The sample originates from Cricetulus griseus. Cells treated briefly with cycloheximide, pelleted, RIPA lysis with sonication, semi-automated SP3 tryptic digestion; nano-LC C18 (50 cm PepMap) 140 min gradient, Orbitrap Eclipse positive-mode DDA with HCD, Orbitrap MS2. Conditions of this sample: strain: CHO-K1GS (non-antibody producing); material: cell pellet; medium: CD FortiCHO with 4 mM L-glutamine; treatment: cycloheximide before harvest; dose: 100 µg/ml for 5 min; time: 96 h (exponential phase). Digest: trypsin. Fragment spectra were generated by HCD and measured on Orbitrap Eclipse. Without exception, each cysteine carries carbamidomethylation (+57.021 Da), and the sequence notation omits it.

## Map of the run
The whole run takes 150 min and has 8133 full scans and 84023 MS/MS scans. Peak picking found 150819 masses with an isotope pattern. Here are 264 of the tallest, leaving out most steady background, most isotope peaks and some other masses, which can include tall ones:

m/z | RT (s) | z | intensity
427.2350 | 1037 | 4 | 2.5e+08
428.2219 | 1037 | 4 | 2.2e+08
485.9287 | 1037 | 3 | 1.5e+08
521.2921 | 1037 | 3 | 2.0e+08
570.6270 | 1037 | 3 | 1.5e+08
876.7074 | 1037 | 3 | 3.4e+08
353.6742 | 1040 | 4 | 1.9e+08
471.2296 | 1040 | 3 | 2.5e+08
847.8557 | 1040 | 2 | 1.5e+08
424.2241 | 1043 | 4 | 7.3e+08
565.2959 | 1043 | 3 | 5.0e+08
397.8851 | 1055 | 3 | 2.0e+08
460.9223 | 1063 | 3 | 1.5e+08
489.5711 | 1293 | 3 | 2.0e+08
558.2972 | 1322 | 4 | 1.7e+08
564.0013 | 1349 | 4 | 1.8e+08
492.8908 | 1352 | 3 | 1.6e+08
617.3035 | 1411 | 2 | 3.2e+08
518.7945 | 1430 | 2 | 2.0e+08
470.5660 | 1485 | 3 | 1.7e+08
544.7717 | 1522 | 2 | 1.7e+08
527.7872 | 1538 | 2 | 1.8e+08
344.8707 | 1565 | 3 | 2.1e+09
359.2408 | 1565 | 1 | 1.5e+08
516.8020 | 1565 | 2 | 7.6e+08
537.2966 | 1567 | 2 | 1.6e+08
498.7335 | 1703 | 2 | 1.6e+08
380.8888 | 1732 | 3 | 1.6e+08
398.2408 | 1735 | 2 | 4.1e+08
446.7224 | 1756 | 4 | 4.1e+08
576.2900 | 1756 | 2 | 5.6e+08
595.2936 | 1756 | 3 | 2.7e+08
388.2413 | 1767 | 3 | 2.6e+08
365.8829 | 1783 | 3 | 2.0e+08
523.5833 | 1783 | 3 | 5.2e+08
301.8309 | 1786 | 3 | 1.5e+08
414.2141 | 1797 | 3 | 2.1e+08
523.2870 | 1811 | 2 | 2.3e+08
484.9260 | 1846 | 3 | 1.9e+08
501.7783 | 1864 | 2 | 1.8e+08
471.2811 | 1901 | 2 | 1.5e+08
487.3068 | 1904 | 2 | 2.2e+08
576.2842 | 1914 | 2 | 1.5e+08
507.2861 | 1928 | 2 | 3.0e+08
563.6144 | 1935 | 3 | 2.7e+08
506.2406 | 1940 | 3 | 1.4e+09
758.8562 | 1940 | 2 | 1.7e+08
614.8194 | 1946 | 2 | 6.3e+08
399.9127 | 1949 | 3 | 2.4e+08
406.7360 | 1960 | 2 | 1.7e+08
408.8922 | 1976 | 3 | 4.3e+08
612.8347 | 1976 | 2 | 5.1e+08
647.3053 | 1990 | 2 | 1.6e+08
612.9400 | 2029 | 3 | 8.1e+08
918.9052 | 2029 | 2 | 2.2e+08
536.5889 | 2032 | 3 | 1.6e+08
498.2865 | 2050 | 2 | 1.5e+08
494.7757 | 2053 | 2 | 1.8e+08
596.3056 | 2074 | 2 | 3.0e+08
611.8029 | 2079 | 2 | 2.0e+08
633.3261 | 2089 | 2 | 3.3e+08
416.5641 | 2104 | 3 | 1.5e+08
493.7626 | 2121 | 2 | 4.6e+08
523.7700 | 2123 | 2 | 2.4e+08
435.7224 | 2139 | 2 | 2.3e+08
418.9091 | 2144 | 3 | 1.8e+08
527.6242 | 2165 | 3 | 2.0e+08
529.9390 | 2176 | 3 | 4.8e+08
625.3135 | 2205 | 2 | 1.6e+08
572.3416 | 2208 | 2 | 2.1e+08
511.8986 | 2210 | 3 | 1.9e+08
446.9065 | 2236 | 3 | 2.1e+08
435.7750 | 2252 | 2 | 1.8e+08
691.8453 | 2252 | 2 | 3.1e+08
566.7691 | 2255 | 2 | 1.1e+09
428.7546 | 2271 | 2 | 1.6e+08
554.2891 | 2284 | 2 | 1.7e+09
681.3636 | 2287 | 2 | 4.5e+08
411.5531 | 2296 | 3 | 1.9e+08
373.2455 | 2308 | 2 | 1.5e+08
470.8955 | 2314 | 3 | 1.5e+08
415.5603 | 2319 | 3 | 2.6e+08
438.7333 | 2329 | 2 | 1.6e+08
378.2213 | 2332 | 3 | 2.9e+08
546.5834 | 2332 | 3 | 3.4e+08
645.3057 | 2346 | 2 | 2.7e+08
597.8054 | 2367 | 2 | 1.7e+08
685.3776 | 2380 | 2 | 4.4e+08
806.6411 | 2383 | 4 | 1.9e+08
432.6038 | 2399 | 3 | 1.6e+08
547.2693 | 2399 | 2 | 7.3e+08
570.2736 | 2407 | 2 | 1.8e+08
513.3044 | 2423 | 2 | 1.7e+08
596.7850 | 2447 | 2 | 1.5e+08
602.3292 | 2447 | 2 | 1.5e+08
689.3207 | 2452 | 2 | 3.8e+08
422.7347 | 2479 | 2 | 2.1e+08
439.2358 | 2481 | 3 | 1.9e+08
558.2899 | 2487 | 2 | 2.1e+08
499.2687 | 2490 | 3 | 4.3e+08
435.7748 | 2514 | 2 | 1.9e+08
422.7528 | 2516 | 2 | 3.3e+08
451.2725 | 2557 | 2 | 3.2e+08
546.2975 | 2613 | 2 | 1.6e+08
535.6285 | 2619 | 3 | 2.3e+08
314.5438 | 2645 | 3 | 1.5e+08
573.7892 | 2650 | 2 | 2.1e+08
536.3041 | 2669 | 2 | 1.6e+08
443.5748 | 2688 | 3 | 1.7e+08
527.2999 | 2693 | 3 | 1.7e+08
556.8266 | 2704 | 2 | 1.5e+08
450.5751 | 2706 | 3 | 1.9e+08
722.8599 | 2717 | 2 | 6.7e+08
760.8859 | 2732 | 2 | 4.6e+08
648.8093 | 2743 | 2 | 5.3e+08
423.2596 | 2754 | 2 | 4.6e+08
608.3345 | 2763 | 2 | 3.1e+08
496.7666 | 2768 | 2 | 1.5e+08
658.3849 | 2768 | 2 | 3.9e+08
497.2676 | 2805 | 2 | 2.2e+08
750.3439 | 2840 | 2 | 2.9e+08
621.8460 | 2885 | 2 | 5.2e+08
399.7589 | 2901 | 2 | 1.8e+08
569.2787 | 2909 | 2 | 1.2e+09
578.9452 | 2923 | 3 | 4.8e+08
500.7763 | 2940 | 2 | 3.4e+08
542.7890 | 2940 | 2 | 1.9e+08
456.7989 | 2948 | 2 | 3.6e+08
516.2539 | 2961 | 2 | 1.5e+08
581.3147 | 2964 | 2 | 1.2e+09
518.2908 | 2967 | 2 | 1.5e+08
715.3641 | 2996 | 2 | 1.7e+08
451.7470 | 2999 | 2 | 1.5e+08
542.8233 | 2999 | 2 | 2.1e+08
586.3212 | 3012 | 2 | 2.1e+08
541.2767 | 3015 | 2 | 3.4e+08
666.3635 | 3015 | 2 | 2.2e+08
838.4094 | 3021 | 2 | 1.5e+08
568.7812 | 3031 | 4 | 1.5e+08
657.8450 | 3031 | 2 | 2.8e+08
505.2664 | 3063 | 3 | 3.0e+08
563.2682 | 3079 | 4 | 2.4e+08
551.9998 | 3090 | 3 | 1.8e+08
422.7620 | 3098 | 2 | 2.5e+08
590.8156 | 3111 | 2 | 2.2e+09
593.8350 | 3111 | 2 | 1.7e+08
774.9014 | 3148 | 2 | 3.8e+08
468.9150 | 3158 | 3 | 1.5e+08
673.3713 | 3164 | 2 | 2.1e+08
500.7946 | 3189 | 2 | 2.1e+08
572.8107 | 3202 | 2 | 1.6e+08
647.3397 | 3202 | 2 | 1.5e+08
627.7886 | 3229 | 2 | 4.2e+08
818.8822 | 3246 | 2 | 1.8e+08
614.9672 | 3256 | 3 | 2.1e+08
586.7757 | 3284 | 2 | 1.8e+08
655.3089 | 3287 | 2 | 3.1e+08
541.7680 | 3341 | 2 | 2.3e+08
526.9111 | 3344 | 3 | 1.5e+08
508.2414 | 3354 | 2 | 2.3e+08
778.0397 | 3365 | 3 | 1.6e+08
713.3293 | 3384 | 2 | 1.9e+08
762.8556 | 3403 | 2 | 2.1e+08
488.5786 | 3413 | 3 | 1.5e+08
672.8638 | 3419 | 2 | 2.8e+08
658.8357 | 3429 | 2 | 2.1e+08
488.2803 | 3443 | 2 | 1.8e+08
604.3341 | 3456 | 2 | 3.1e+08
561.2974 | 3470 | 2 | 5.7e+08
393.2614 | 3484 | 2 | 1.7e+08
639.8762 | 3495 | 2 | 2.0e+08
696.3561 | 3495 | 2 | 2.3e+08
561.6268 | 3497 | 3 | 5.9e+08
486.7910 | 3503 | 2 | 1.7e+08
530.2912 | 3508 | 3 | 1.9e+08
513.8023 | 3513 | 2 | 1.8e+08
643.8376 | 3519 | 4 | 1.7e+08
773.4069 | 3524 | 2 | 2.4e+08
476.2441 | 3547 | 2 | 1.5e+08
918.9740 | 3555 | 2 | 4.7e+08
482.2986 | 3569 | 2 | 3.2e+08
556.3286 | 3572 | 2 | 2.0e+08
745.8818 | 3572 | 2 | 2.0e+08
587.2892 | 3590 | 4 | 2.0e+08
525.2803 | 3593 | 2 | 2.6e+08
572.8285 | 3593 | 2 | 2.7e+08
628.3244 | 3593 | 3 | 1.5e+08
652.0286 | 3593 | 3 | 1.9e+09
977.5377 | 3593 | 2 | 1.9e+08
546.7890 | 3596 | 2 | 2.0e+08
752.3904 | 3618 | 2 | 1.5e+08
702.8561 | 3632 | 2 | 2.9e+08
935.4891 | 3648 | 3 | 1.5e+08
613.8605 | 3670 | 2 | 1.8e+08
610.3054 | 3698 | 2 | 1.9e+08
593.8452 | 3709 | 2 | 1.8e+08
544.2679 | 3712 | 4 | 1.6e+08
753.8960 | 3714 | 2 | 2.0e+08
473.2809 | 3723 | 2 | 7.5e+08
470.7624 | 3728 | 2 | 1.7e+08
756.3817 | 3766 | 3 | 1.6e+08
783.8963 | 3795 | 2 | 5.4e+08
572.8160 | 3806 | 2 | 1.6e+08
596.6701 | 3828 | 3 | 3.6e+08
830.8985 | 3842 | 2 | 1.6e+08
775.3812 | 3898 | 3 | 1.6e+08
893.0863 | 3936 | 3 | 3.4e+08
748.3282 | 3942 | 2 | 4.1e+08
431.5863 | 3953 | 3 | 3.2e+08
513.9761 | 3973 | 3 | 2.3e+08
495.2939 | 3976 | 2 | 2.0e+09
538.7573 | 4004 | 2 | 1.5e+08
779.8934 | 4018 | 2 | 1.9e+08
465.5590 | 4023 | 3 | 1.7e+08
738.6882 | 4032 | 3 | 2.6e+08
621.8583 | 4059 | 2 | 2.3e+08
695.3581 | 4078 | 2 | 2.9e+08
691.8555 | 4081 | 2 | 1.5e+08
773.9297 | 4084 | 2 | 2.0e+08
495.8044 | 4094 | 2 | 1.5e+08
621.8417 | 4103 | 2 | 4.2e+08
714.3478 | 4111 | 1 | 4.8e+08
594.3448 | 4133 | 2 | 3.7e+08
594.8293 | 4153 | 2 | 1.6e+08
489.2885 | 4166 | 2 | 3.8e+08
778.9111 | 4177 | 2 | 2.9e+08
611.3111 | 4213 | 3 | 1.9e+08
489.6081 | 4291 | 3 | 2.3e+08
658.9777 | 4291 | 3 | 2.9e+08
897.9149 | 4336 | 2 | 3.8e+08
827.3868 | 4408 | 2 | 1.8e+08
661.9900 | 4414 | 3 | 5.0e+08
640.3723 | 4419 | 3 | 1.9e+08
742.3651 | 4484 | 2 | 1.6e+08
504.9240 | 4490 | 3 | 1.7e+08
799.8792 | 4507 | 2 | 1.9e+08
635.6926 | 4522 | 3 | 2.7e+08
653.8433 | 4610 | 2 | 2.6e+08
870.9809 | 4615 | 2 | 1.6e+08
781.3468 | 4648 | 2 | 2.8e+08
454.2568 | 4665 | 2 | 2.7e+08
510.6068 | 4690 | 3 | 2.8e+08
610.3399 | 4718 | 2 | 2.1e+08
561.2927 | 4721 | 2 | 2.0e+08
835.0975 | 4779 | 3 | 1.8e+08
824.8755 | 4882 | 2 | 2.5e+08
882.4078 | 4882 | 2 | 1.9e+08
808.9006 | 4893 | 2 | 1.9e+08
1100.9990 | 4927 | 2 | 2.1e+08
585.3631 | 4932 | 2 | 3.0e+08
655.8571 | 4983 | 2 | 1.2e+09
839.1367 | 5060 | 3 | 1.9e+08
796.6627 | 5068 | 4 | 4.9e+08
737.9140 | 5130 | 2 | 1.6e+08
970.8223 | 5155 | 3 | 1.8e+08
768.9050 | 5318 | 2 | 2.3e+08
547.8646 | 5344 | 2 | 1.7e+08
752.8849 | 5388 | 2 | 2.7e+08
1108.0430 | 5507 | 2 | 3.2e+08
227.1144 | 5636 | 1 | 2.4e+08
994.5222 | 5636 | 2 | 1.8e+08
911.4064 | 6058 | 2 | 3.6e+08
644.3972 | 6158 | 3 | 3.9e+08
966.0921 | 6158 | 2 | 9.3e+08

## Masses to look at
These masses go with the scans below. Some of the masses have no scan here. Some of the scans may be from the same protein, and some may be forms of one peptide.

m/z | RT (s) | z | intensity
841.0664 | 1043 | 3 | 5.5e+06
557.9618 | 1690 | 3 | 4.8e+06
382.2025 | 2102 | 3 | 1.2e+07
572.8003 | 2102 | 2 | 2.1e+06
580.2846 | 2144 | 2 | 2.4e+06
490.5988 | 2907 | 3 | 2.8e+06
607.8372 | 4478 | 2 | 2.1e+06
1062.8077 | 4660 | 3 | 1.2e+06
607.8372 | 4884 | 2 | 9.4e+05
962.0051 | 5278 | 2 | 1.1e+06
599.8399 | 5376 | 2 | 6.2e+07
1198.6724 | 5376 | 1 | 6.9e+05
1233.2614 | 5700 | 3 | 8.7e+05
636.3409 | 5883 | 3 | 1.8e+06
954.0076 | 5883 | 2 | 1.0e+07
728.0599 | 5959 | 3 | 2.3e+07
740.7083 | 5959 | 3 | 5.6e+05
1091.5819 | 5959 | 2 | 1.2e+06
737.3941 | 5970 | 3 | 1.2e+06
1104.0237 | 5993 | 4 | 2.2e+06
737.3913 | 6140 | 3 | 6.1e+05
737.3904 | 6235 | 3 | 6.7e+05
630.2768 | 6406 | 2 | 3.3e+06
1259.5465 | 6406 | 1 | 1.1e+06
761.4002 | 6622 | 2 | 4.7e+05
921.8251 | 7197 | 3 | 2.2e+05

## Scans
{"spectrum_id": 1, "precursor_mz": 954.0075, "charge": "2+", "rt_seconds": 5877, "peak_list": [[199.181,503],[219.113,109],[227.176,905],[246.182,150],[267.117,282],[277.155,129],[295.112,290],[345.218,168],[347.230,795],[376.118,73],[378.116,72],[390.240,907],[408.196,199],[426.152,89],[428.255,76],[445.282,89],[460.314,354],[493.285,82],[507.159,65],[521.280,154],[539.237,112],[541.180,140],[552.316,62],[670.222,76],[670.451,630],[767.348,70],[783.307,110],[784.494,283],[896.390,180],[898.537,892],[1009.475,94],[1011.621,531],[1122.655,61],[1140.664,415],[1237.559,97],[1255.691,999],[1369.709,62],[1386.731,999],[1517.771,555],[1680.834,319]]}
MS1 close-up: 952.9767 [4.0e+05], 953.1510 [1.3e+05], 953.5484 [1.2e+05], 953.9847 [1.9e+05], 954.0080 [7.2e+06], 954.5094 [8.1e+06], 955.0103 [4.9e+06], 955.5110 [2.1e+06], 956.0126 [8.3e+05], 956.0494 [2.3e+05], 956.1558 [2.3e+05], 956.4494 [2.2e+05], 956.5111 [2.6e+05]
Candidates: {"ILYMMDEINNPIITVK": "99%"}
From: Cytochrome c oxidase subunit 2 (COX2, Q8WBA9)
Annotation:
mz,ion
1386.731,y12
1255.691,y11
390.240,b3
227.176,b2
898.537,y8
347.230,y3
670.451,y6
1517.771,y13
1011.621,y9
199.181,a2
1140.664,y10
460.314,y4
1680.834,y14
295.112,int(YM)
784.494,y7
267.117,int(YM-CO)
408.196,int(LYM)
896.390,b7
521.280,b4
246.182,y2
541.180,int(YMMD)
277.155,int(LY)
539.237,int(LYMM)
1237.559,b10
1009.475,b8
426.152,int(YMM)
493.285,a4
376.118,int(MDE)
378.116,int(MMD)
767.348,b6
507.159,int(MMDE)
1369.709,y12-NH3
1122.655,y10-H2O

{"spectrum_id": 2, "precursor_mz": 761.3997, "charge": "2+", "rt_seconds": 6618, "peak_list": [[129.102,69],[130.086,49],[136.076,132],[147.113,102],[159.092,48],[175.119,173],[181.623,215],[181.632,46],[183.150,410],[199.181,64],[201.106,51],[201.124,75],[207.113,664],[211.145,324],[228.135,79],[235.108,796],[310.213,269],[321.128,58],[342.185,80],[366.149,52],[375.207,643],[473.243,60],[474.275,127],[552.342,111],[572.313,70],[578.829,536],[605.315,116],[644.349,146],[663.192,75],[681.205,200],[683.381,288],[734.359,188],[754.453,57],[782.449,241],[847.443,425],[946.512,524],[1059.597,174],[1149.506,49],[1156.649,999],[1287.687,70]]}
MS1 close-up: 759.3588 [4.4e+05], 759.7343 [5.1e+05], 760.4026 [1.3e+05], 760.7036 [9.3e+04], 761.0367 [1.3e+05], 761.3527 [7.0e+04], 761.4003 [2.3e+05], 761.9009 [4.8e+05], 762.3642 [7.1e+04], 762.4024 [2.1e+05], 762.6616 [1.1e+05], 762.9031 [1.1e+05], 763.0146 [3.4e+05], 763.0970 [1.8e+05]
Candidates: {"SFMPIVLEMVPMK": "99%"}
From: Cytochrome c oxidase subunit 2 (COX2, Q8WBA9)
Annotation:
mz,ion
1156.649,y10
235.108,b2
207.113,a2
375.207,y3
578.829,y10++
946.512,y8
847.443,y7
183.150,int(PI-CO)
211.145,int(PI)
683.381,int(PIVLEM)
310.213,int(PIV)
734.359,y6
1059.597,y9
644.349,y11++
474.275,y4
605.315,y5
552.342,int(PIVLE)
147.113,y1
342.185,int(MPI)
1287.687,y11
129.102,y1-H2O
473.243,int(VLEM)
366.149,b3
130.086,y1-NH3

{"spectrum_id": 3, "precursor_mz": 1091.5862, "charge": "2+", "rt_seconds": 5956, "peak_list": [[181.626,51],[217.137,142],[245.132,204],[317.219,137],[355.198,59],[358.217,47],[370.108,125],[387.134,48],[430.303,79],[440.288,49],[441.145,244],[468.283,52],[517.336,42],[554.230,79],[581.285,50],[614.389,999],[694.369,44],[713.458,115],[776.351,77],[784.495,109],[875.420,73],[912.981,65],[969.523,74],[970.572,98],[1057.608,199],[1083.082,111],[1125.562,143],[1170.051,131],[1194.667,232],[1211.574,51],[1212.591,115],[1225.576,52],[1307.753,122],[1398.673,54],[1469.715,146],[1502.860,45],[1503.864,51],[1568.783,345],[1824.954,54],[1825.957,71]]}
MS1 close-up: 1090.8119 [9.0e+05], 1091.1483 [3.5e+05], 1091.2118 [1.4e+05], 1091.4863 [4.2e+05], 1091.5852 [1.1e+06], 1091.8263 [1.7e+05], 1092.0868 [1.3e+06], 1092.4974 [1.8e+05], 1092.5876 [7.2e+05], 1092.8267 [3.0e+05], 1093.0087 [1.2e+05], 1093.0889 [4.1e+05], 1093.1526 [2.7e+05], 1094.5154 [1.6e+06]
Candidates: {"MLISSEDVLHSWAVPSLGLK": "99%"}
From: Cytochrome c oxidase subunit 2 (COX2, Q8WBA9)
Annotation:
mz,ion
614.389,y6
1568.783,b14
1194.667,y11
245.132,b2
1057.608,y10
1469.715,b13
1125.562,b10
217.137,a2
317.219,y3
1307.753,y12
713.458,y7
1212.591,b11
1083.082,prec-NH3++
784.495,y8
970.572,y9
430.303,y4
776.351,b7
969.523,y18++
875.420,b8
1825.957,y17 isotope
912.981,y17++
355.198,int(AVPS)
1398.673,b12
1824.954,y17
468.283,int(PSLGL)
358.217,b3
517.336,y5

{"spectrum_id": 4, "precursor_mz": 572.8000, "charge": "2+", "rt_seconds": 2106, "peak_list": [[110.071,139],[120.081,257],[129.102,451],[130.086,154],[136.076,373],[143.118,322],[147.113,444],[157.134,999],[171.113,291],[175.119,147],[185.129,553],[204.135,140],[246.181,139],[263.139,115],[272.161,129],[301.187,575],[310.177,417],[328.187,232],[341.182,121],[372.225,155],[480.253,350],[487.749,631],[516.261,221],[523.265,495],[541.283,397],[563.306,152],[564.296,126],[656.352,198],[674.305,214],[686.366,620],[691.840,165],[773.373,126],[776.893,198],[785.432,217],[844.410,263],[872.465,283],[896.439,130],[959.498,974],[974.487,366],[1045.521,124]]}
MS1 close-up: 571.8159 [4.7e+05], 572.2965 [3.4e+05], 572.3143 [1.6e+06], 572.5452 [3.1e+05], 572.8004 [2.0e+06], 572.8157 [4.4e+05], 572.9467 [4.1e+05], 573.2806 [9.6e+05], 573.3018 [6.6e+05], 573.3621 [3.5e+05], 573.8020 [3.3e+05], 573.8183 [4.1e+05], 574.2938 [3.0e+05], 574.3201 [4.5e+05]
Candidates: {"VAGNFHFAPGK": "99%"}
From: Endoplasmic reticulum-Golgi intermediate compartment protein (Ergic3, G3HAQ9)
Annotation:
mz,ion
487.749,y9++
301.187,y3
523.265,y10++
129.102,y1-H2O
147.113,y1
974.487,y9
143.118,a2
171.113,b2
844.410,b8
120.081,F immonium
656.352,y6
372.225,y4
130.086,y1-NH3
204.135,y2
110.071,H immonium
773.373,b7
1045.521,y10

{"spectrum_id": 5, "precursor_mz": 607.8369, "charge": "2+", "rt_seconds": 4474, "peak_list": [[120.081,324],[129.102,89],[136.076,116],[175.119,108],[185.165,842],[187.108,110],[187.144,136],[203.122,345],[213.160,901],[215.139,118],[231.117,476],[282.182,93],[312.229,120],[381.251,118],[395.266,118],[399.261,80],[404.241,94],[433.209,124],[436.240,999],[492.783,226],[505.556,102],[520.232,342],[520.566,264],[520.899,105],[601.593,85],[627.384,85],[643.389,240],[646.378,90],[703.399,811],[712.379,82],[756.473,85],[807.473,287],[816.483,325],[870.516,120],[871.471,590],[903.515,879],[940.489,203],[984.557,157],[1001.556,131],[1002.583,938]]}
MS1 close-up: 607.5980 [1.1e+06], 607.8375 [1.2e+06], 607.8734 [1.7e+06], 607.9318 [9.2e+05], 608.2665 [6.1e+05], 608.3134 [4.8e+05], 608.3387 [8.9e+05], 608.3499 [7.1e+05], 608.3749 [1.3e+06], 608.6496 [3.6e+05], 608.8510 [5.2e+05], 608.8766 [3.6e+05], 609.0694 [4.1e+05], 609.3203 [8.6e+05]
Candidates: {"MVLPM[Oxidation]ELPIR": "90%"}
From: Cytochrome c oxidase subunit 2 (COX2, Q8WBA9)
Annotation:
mz,ion
436.240,y7++
871.471,y7
231.117,b2
203.122,a2
807.473,y7-CH4SO
492.783,y8++
984.557,y8
175.119,y1
404.241,y7-CH4SO++
627.384,y5
Apparently also in the isolation window: LVVSLGTADVLK (2+, m/z 607.87): b2 213.160, b3 312.229, b4 399.261, y6 646.378, y7 703.399, y8 816.483, y9 903.515, y10 1002.583

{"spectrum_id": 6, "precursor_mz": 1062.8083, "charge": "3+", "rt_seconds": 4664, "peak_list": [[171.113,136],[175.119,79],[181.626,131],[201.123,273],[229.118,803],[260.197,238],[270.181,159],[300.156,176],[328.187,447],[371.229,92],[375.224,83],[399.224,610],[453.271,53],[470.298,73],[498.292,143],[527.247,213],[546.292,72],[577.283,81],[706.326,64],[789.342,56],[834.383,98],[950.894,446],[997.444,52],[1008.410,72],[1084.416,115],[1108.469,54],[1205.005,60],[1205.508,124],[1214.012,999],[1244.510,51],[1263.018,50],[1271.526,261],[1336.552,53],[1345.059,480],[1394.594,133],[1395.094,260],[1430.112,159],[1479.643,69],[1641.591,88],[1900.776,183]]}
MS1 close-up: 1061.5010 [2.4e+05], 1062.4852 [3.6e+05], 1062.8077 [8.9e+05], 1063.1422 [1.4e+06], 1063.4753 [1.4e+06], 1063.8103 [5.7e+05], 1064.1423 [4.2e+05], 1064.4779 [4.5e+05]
Candidates: {"VEVAVFDPNSLDPNRCESCYGAESDDIK": "99%"}
From: Endoplasmic reticulum-Golgi intermediate compartment protein (Ergic3, G3HAQ9)
Annotation:
mz,ion
1214.012,y21++
229.118,b2
399.224,b4
1345.059,y23++
328.187,b3
950.894,y16++
201.123,a2
1271.526,y22++
1395.094,y24++ isotope
260.197,y2
527.247,int(PNSLD)
1900.776,y16
300.156,int(EVA)
270.181,int(VAV)
1430.112,y25++
498.292,b5
171.113,int(VA)
1394.594,y24++
1205.508,y21-H2O++ isotope
834.383,y8
371.229,a4
375.224,y3
577.283,y5
470.298,a5
1008.410,y17++
1479.643,y26++
706.326,y6
1205.005,y21-H2O++
1108.469,y19++
1336.552,y23-NH3++
997.444,y9
1244.510,y11
1263.018,y22-NH3++

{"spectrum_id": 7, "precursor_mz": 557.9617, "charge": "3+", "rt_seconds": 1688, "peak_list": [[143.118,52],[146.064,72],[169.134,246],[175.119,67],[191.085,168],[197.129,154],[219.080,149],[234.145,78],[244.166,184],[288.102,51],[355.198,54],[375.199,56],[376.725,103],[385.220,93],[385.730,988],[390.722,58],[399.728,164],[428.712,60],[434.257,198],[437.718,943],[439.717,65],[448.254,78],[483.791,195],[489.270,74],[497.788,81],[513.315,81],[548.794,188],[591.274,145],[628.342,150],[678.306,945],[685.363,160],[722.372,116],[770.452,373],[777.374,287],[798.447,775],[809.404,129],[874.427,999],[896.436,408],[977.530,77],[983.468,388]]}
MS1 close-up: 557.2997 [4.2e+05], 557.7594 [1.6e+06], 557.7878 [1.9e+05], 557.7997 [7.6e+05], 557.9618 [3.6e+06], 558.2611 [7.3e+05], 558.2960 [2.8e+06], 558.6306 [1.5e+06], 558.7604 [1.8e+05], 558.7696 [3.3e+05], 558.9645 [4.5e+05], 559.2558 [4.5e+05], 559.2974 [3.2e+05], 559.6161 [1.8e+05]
Candidates: {"RLDKDGIPVSSEAER": "99%"}
From: Endoplasmic reticulum-Golgi intermediate compartment protein (Ergic3, G3HAQ9)
Annotation:
mz,ion
874.427,y8
678.306,y6
437.718,y8++
798.447,b7
770.452,a7
777.374,y7
169.134,int(PV-CO)
399.728,b7++
685.363,b6
197.129,int(PV)
628.342,b5
591.274,y5
385.220,b3
497.788,b9++
513.315,b4
448.254,b8++
489.270,b9-NH3++
175.119,y1
428.712,y8-H2O++
390.722,b7-H2O++
375.199,y3
Apparently also in the isolation window: MSSSYSVEPK (2+, m/z 557.76): b2 219.080, y2 244.166, y6 722.372, y7 809.404, y8 896.436, y9 983.468

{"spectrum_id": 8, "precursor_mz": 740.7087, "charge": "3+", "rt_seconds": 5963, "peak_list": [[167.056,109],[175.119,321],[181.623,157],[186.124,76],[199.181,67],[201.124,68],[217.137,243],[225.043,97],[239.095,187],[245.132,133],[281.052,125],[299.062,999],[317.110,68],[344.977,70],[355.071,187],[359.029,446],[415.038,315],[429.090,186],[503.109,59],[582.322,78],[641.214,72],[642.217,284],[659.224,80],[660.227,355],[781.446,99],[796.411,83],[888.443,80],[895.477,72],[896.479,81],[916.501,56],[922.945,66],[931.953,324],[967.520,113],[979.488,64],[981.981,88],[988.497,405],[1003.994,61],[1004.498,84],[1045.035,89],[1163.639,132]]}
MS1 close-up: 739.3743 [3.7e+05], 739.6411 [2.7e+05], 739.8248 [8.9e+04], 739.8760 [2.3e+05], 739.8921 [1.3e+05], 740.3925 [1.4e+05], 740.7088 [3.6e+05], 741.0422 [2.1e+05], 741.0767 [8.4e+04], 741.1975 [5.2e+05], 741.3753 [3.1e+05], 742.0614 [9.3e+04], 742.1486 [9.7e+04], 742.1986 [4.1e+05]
Candidates: {"MLISSEDVLHSWAVPSLGLK + a calcium ion in place of two protons (+37.947 Da) (site open)": "40%"}
From: Cytochrome c oxidase subunit 2 (COX2, Q8WBA9), if the peptide is right
Annotation:
mz,ion
988.497,y18++
931.953,y17++
217.137,a2
245.132,b2
1045.035,y19++
888.443,y16++
922.945,y17-H2O++
979.488,y18-H2O++

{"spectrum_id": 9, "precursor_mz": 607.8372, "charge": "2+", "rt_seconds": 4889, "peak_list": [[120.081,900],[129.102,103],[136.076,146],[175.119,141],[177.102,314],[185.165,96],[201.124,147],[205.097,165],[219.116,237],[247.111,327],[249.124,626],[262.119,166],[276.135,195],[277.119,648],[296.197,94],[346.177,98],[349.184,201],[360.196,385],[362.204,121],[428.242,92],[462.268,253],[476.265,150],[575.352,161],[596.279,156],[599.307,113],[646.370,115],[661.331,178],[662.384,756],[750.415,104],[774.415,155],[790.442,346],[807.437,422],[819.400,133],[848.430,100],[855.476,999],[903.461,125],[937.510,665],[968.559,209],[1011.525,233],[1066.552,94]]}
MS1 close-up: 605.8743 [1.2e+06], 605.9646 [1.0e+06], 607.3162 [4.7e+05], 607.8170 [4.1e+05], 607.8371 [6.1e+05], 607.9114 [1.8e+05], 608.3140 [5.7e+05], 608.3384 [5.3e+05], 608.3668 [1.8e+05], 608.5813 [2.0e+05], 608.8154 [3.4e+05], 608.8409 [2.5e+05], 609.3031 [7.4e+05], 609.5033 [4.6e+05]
Candidates: {"M[Oxidation]VLPMELPIR": "90%"}
From: Cytochrome c oxidase subunit 2 (COX2, Q8WBA9)
Annotation:
mz,ion
855.476,y7
360.196,b3
247.111,b2
219.116,a2
968.559,y8
175.119,y1
296.197,b3-CH4SO
428.242,y7++
Apparently also in the isolation window: GFGFGGFAISAGK (2+, m/z 608.31): b2 205.097, b3 262.119, y4 362.204, y8 750.415, y9 807.437, y11 1011.525

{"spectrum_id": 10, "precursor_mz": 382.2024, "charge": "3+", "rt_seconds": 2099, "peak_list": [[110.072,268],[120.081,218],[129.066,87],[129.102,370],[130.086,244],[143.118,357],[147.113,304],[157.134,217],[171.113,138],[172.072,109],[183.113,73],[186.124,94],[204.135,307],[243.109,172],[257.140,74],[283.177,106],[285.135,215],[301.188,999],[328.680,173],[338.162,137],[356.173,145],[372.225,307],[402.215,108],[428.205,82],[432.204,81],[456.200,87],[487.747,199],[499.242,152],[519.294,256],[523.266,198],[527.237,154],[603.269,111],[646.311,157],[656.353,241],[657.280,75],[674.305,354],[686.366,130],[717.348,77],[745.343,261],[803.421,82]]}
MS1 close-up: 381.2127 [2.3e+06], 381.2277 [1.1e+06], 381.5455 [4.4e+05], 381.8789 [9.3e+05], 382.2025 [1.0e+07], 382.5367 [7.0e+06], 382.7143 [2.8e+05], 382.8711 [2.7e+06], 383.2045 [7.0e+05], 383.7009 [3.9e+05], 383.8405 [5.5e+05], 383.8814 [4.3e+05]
Same neutral mass as scan 4, in a different charge state and at about the same time. Shared peaks include scan 4's b2, y1, y2, y3, y4, y6, y9++ and y10++.
Candidates: {"VAGNFHFAPGK": "99%"}
From: Endoplasmic reticulum-Golgi intermediate compartment protein (Ergic3, G3HAQ9)
Annotation:
mz,ion
301.188,y3
129.102,y1-H2O
143.118,a2
204.135,y2
372.225,y4
147.113,y1
110.072,H immonium
519.294,y5
130.086,y1-NH3
656.353,y6
120.081,F immonium
285.135,int(FH)
487.747,y9++
523.266,y10++
328.680,y6++
243.109,int(AGN)
356.173,int(HFA)
171.113,b2
172.072,int(GN)
402.215,y7++
283.177,y3-H2O
186.124,y2-H2O
129.066,int(AG)
456.200,int(GNFH)
803.421,y7
432.204,int(FHF)
257.140,int(FH-CO)

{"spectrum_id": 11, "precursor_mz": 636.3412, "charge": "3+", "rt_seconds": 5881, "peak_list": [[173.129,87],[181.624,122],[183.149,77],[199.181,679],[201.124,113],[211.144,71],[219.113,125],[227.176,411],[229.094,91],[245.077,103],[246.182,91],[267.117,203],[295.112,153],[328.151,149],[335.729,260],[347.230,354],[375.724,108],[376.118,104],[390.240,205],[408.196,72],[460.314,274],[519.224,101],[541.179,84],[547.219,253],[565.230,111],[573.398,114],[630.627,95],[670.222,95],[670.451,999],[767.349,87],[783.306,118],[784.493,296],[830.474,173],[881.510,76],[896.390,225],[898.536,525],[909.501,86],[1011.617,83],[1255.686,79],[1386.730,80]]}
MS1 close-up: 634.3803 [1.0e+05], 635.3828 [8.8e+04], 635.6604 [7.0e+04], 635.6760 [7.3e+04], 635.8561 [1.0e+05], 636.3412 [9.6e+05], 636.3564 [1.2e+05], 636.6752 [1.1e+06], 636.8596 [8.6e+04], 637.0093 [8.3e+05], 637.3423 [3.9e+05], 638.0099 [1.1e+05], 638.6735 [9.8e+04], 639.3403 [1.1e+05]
Same neutral mass as scan 1, in a different charge state and at about the same time. Recurring here: scan 1's y3, y4, y6, y7, y8, y9, y11 and y12.
Candidates: {"ILYMMDEINNPIITVK": "99%"}
From: Cytochrome c oxidase subunit 2 (COX2, Q8WBA9)
Annotation:
mz,ion
670.451,y6
199.181,a2
898.536,y8
227.176,b2
347.230,y3
784.493,y7
460.314,y4
335.729,y6++
896.390,b7
390.240,b3
267.117,int(YM-CO)
295.112,int(YM)
573.398,y5
201.124,int(TV)
376.118,int(MDE)
245.077,int(DE)
246.182,y2
229.094,int(NN)
173.129,int(TV-CO)
767.349,b6
541.179,int(YMMD)
1011.617,y9
1386.730,y12
1255.686,y11
183.149,int(PI-CO)
881.510,y8-NH3
408.196,int(LYM)
211.144,int(PI)

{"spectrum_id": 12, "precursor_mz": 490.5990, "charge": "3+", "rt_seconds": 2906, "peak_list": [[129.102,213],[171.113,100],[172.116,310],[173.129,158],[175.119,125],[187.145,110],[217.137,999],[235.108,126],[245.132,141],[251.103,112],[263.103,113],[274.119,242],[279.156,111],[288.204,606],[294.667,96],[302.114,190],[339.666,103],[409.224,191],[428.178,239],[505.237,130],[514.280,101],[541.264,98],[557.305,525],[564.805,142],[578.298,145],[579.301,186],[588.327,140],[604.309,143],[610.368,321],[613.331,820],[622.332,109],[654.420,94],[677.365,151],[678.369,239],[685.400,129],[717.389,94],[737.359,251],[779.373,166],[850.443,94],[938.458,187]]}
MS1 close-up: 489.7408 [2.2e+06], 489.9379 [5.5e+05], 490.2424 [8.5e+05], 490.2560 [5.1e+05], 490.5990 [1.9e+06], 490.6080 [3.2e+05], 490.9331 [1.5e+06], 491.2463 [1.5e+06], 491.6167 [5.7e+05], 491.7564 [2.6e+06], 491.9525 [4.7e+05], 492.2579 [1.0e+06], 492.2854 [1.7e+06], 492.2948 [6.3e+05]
Candidates: {"MIPTNDLKPGDLR": "99%"}
From: Cytochrome c oxidase subunit 2 (COX2, Q8WBA9)
Annotation:
mz,ion
217.137,a2
613.331,y11++
288.204,y2
557.305,y5
428.178,int(PTND)
409.224,y11+++
564.805,y10++
245.132,b2
685.400,y6
175.119,y1
279.156,y5++
514.280,y9++
541.264,int(PTNDL)

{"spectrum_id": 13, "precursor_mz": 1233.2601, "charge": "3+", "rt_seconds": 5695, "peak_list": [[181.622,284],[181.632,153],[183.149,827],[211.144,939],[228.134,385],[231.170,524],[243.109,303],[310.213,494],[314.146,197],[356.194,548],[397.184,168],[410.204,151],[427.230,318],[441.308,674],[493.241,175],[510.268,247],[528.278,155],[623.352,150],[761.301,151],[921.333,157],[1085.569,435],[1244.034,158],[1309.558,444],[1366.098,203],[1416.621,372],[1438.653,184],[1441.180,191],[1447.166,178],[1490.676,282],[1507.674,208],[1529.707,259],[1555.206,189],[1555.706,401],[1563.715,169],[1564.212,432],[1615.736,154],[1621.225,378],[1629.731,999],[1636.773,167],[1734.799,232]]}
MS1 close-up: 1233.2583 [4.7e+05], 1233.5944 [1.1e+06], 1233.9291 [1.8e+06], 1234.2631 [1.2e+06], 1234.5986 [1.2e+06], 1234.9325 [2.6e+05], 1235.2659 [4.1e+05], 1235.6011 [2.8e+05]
Candidates: {"LNQATISSNRPGLFYGQCSEICGSNHSFMPIVL": "90%"}
From: Cytochrome c oxidase subunit 2 (COX2, Q8WBA9)
Annotation:
mz,ion
441.308,y4
356.194,b3
231.170,y2
310.213,int(PIV)
1085.569,b10
1564.212,b28++ isotope
1555.706,b28-NH3++ isotope
228.134,b2
427.230,b4
510.268,b5-H2O
314.146,int(NQA)
1555.206,b28-NH3++
1563.715,b28++
528.278,b5
410.204,b4-NH3
623.352,b6-H2O

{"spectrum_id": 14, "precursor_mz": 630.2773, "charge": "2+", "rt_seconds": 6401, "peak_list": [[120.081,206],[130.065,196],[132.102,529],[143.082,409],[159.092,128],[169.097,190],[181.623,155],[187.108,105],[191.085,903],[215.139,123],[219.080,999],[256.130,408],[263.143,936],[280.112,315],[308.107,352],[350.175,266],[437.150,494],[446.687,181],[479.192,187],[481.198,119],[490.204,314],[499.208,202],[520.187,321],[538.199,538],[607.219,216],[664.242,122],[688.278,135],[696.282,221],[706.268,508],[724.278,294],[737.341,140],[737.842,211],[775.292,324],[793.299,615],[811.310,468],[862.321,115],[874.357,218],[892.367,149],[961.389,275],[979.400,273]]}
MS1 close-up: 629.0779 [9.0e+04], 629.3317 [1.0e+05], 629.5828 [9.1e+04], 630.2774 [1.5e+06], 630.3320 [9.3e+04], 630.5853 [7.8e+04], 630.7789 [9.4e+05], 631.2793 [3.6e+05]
Candidates: {"CFETWSVSMI": "99%"}
From: Cytochrome c oxidase subunit 2 (COX2, Q8WBA9)
Annotation:
mz,ion
219.080,int(SM)
263.143,y2
191.085,int(SM-CO)
793.299,b6-H2O
538.199,b4
132.102,y1
706.268,b5-H2O
437.150,b3
811.310,b6
308.107,b2
520.187,b4-H2O
280.112,a2
724.278,b5
979.400,b8-H2O
350.175,y3
696.282,a5
120.081,F immonium
169.097,int(SV-H2O)
892.367,b7-H2O
159.092,W immonium
187.108,int(SV)

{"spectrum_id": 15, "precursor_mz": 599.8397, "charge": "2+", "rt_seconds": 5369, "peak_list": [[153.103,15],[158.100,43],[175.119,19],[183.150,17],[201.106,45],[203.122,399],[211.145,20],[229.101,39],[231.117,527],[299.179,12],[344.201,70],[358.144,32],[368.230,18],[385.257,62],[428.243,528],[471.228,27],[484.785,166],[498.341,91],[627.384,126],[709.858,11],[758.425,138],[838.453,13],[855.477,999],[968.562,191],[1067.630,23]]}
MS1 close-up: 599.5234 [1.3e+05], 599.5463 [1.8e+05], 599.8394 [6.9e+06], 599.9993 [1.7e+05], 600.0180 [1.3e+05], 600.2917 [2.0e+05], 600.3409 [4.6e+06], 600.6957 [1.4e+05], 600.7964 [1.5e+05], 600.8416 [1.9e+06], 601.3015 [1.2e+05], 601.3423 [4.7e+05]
Relative to scan 5, the neutral mass is about 15.99 Da lighter. Recurring here: scan 5's b2, y1 and y5. Moved by the same mass, divided by the ion's charge: scan 5's y7 to 855.477, y7++ to 428.243, y8 to 968.562, y8++ to 484.785.
Candidates: {"MVLPMELPIR": "99%"}
From: Cytochrome c oxidase subunit 2 (COX2, Q8WBA9)
Annotation:
mz,ion
855.477,y7
428.243,y7++
231.117,b2
203.122,a2
968.562,y8
484.785,y8++
758.425,y6
627.384,y5
498.341,y4
344.201,b3
385.257,y3
201.106,int(PM-CO)
229.101,int(PM)
358.144,int(PME)
471.228,int(LPME)
1067.630,y9
211.145,int(LP)
175.119,y1
368.230,y3-NH3
183.150,int(LP-CO)
838.453,y7-NH3

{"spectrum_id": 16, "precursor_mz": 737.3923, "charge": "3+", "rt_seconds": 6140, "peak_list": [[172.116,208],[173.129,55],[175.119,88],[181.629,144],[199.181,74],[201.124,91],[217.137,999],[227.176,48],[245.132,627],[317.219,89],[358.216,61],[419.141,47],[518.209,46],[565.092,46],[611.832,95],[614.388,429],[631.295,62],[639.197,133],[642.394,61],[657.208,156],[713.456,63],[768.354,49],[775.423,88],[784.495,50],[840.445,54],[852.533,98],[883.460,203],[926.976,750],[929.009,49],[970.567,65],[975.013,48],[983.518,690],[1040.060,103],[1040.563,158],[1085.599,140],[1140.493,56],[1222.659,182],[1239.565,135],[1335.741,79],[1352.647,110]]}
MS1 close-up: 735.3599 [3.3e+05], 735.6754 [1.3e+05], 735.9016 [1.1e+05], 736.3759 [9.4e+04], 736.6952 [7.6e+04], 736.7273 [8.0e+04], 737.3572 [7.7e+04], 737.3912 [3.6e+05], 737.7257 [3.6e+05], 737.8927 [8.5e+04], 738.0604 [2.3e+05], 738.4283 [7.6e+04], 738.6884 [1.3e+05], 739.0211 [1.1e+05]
Against scan 3, the neutral mass is about 28.00 Da heavier. The peaks in common include that scan's b2, b3, y3, y6, y7, y8 and y9. Shifted by that mass, divided by the ion's charge: that scan's y10 to 1085.599, y11 to 1222.659, y12 to 1335.741, y17++ to 926.976, y18++ to 983.518.
Candidates: {"MLISSEDVLHS[Formyl]WAVPSLGLK": "90%"}
From: Cytochrome c oxidase subunit 2 (COX2, Q8WBA9)
Annotation:
mz,ion
217.137,a2
926.976,y17++
983.518,y18++
245.132,b2
614.388,y6
883.460,y16++
1222.659,y11
1040.563,y19++ isotope
1085.599,y10
1040.060,y19++
611.832,y11++
201.124,int(IS)
317.219,y3
775.423,y14++
1335.741,y12
199.181,int(LI-CO)
970.567,y9
713.456,y7
358.216,b3
173.129,int(IS-CO)
784.495,y8
227.176,int(LI)
975.013,y18-NH3++
419.141,int(SSED)

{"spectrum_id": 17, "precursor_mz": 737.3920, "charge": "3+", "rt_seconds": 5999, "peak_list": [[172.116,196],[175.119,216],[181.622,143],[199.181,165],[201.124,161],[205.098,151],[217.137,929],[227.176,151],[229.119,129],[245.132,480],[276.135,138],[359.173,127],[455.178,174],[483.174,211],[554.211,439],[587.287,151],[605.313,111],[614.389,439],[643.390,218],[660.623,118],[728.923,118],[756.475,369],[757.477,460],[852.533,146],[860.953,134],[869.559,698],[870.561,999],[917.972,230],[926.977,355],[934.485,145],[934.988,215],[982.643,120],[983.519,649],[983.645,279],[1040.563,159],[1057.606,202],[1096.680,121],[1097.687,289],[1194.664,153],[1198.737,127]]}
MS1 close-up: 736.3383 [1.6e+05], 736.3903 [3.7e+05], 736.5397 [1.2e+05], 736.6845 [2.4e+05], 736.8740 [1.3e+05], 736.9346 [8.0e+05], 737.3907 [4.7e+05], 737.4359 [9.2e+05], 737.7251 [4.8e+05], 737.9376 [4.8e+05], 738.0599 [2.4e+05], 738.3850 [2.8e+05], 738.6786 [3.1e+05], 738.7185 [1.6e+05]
Candidates: {"MLIS[Formyl]SEDVLHSWAVPSLGLK": "20%", "MLISS[Formyl]EDVLHSWAVPSLGLK": "20%"}
These differ only in where the modification sits.
From: Cytochrome c oxidase subunit 2 (COX2, Q8WBA9), if the peptide is right
Annotation, taking the likeliest candidate:
mz,ion
217.137,a2
983.519,y18++
245.132,b2
614.389,y6
926.977,y17++
917.972,y17-H2O++
1057.606,y10
1194.664,y11
860.953,y16-NH3++

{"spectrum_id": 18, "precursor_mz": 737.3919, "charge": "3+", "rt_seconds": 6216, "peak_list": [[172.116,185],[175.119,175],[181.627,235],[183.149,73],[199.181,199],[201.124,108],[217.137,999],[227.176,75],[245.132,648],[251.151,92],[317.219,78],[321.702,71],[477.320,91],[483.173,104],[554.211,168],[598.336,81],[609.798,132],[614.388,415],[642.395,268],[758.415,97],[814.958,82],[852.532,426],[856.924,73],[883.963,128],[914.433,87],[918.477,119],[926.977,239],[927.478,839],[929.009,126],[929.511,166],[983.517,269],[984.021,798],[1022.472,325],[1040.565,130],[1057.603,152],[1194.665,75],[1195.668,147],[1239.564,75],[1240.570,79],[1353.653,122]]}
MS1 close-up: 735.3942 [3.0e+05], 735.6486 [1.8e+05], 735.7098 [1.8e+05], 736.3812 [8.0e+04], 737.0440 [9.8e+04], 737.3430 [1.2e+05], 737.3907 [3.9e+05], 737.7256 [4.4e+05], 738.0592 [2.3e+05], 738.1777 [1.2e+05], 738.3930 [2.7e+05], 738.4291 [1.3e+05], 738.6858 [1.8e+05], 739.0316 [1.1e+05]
Candidates: {"MLIS[Formyl]SEDVLHSWAVPSLGLK": "20%", "MLISS[Formyl]EDVLHSWAVPSLGLK": "20%"}
These differ only in where the modification sits.
From: Cytochrome c oxidase subunit 2 (COX2, Q8WBA9), if the peptide is right
Annotation, taking the likeliest candidate:
mz,ion
217.137,a2
245.132,b2
614.388,y6
983.517,y18++
926.977,y17++
1057.603,y10
317.219,y3
1194.665,y11

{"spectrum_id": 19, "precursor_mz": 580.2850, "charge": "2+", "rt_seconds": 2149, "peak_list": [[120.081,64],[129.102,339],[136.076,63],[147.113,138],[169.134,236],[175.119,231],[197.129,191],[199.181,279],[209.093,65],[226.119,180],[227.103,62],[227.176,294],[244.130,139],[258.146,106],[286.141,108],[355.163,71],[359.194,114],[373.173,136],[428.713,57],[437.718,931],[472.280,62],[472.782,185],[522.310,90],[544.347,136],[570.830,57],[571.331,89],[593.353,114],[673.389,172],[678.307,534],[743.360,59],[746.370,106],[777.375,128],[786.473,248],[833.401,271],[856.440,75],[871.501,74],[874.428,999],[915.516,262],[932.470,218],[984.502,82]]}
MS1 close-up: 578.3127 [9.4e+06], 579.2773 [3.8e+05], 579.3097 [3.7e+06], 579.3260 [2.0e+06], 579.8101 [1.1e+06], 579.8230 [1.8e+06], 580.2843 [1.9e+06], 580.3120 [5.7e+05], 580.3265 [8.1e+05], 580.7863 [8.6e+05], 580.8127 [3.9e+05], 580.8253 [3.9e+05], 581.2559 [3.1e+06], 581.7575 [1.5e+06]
Compared with scan 7, this peptide measures about 512.31 Da lighter. Recurring here: that scan's y1, y6, y7, y8 and y8++. Shifted by that mass: scan 7's b7 to 286.141 (b3 here).
Candidates: {"DGIPVSSEAER": "90%"}
From: Endoplasmic reticulum-Golgi intermediate compartment protein (Ergic3, G3HAQ9)
Annotation:
mz,ion
874.428,y8
437.718,y8++
678.307,y6
175.119,y1
777.375,y7
286.141,b3
258.146,a3
428.713,y8-H2O++
Apparently also in the isolation window: DKELEGLQVK (2+, m/z 579.82): y1 147.113, b2 244.130, b3 373.173, y5 544.347, y6 673.389, y7 786.473, y8 915.516

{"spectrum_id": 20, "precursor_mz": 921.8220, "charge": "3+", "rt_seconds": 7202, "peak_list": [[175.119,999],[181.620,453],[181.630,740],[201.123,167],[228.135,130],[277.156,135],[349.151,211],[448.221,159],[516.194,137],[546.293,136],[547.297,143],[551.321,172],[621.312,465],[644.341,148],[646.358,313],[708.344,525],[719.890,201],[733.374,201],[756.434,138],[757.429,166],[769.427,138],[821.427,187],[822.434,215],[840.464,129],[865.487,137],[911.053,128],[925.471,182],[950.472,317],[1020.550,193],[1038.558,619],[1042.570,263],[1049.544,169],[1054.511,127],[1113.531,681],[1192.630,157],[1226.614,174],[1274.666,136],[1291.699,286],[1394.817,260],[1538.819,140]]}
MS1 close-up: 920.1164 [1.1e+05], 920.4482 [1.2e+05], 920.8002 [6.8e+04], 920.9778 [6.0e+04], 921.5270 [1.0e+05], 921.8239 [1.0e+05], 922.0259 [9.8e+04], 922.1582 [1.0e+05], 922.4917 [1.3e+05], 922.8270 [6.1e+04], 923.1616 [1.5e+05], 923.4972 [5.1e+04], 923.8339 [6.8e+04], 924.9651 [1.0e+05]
Candidates: {"VANGLLGDQGLPGVFVLYELSPMM[Oxidation]VK": "50%", "VANGLLGDQGLPGVFVLYELSPM[Oxidation]MVK": "40%"}
These differ only in where the modification sits.
From: Endoplasmic reticulum-Golgi intermediate compartment protein (Ergic3, G3HAQ9)
Annotation, taking the likeliest candidate:
mz,ion
1113.531,y9
1038.558,b11
708.344,y6
621.312,y5
950.472,y8
1291.699,b14
1020.550,b11-H2O
821.427,y7
925.471,b10
1226.614,y10
551.321,b6-NH3
757.429,y7-CH4SO
1192.630,b13
644.341,y6-CH4SO
1274.666,b14-NH3

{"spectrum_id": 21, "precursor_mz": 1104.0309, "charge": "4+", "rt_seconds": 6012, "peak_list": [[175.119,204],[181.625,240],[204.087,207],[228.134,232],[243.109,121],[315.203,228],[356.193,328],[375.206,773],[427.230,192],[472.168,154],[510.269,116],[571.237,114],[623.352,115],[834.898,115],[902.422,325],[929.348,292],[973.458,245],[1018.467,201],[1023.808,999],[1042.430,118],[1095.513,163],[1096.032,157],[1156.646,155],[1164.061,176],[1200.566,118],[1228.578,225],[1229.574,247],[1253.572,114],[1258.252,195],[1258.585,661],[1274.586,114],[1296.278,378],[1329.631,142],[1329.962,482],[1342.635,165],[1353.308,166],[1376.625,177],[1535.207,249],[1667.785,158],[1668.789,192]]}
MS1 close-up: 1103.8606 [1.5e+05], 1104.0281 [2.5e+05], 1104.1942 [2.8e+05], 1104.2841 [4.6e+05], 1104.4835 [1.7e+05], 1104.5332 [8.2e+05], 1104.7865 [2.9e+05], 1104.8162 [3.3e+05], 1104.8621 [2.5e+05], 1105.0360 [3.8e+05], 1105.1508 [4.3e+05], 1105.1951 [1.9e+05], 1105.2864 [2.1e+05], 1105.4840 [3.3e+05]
Against scan 13, this peptide measures about 715.34 Da heavier. The peaks in common include that scan's b2, b3 and b4. Shifted by that mass: scan 13's y4 to 1156.646 (y10 here).
Candidates: {"LNQATISSNRPGLFYGQCSEICGSNHSFMPIVLEMVPMK": "60%"}
From: Cytochrome c oxidase subunit 2 (COX2, Q8WBA9), if the peptide is right
Annotation:
mz,ion
375.206,y3
1258.585,y33+++ isotope
1329.962,y35+++ isotope
356.193,b3
228.134,b2
1258.252,y33+++
427.230,b4
1353.308,y36+++
1156.646,y10
1329.631,y35+++
510.269,b5-H2O
623.352,b6-H2O
1274.586,y22-H2O++

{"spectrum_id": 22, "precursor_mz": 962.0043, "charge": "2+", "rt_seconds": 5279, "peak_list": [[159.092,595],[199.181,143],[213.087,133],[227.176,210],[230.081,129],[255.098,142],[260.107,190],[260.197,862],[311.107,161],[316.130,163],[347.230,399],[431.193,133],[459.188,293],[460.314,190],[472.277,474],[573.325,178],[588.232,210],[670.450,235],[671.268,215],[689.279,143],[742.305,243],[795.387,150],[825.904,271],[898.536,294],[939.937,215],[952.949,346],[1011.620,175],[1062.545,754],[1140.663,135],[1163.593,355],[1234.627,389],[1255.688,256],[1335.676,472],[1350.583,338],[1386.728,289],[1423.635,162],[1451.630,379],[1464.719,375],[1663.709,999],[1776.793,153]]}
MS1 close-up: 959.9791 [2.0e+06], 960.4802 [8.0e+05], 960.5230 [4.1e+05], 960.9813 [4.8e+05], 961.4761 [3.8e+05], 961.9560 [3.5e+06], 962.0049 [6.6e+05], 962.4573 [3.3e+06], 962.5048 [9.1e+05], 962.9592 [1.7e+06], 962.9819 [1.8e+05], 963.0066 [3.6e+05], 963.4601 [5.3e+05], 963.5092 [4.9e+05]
Against scan 11, this peptide measures about 15.99 Da heavier. The peaks in common include scan 11's b2, y3, y4, y6, y8, y9, y11 and y12.
Candidates: {"ILYM[Oxidation]MDEINNPIITVK": "95%"}
From: Cytochrome c oxidase subunit 2 (COX2, Q8WBA9)
Annotation:
mz,ion
347.230,y3
898.536,y8
1386.728,y12
1255.688,y11
670.450,y6
227.176,b2
460.314,y4
1011.620,y9
199.181,a2
1140.663,y10

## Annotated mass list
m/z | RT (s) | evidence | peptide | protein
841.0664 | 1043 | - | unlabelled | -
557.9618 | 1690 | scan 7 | RLDKDGIPVSSEAER | Ergic3
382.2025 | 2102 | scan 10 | VAGNFHFAPGK | Ergic3
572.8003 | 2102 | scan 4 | VAGNFHFAPGK | Ergic3
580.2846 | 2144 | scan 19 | DGIPVSSEAER | Ergic3
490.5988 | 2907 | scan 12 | MIPTNDLKPGDLR | COX2
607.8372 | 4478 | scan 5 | MVLPM[Oxidation]ELPIR | COX2
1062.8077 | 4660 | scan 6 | VEVAVFDPNSLDPNRCESCYGAESDDIK | Ergic3
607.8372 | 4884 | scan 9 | M[Oxidation]VLPMELPIR | COX2
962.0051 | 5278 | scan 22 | ILYM[Oxidation]MDEINNPIITVK | COX2
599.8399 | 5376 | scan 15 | MVLPMELPIR | COX2
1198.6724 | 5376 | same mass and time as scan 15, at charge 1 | MVLPMELPIR | COX2
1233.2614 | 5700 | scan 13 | LNQATISSNRPGLFYGQCSEICGSNHSFMPIVL | COX2
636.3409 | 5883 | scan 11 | ILYMMDEINNPIITVK | COX2
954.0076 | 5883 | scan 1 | ILYMMDEINNPIITVK | COX2
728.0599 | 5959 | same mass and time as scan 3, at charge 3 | MLISSEDVLHSWAVPSLGLK | COX2
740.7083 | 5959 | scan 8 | MLISSEDVLHSWAVPSLGLK with a calcium ion in place of two protons (+37.947 Da) (unlocalised) (only a guess) | COX2, if the peptide is right
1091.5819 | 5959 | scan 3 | MLISSEDVLHSWAVPSLGLK | COX2
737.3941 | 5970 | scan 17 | MLIS[Formyl]SEDVLHSWAVPSLGLK (only a guess) | COX2, if the peptide is right
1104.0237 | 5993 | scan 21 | LNQATISSNRPGLFYGQCSEICGSNHSFMPIVLEMVPMK (uncertain) | COX2, if the peptide is right
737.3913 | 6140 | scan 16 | MLISSEDVLHS[Formyl]WAVPSLGLK | COX2
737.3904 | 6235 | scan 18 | MLIS[Formyl]SEDVLHSWAVPSLGLK (only a guess) | COX2, if the peptide is right
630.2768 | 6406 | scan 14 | CFETWSVSMI | COX2
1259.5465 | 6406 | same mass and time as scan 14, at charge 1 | CFETWSVSMI | COX2
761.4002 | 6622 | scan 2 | SFMPIVLEMVPMK | COX2
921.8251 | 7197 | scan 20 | VANGLLGDQGLPGVFVLYELSPMM[Oxidation]VK (site uncertain) | Ergic3

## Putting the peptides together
- Scans 1, 2, 3, 5, 9, 11, 12, 13, 14, 15, 16 and 22: 7 peptides of Cytochrome c oxidase subunit 2 (COX2, Q8WBA9). These scans cover residues 83-98, 122-134, 142-171 and 179-227 of its 227 residues. Scans 8, 17, 18 and 21 may belong here too.
- Scans 4, 6, 7, 10, 19 and 20: 5 peptides of Endoplasmic reticulum-Golgi intermediate compartment protein (Ergic3, G3HAQ9). These scans cover residues 107-121, 127-154, 210-220 and 308-333 of its 383 residues.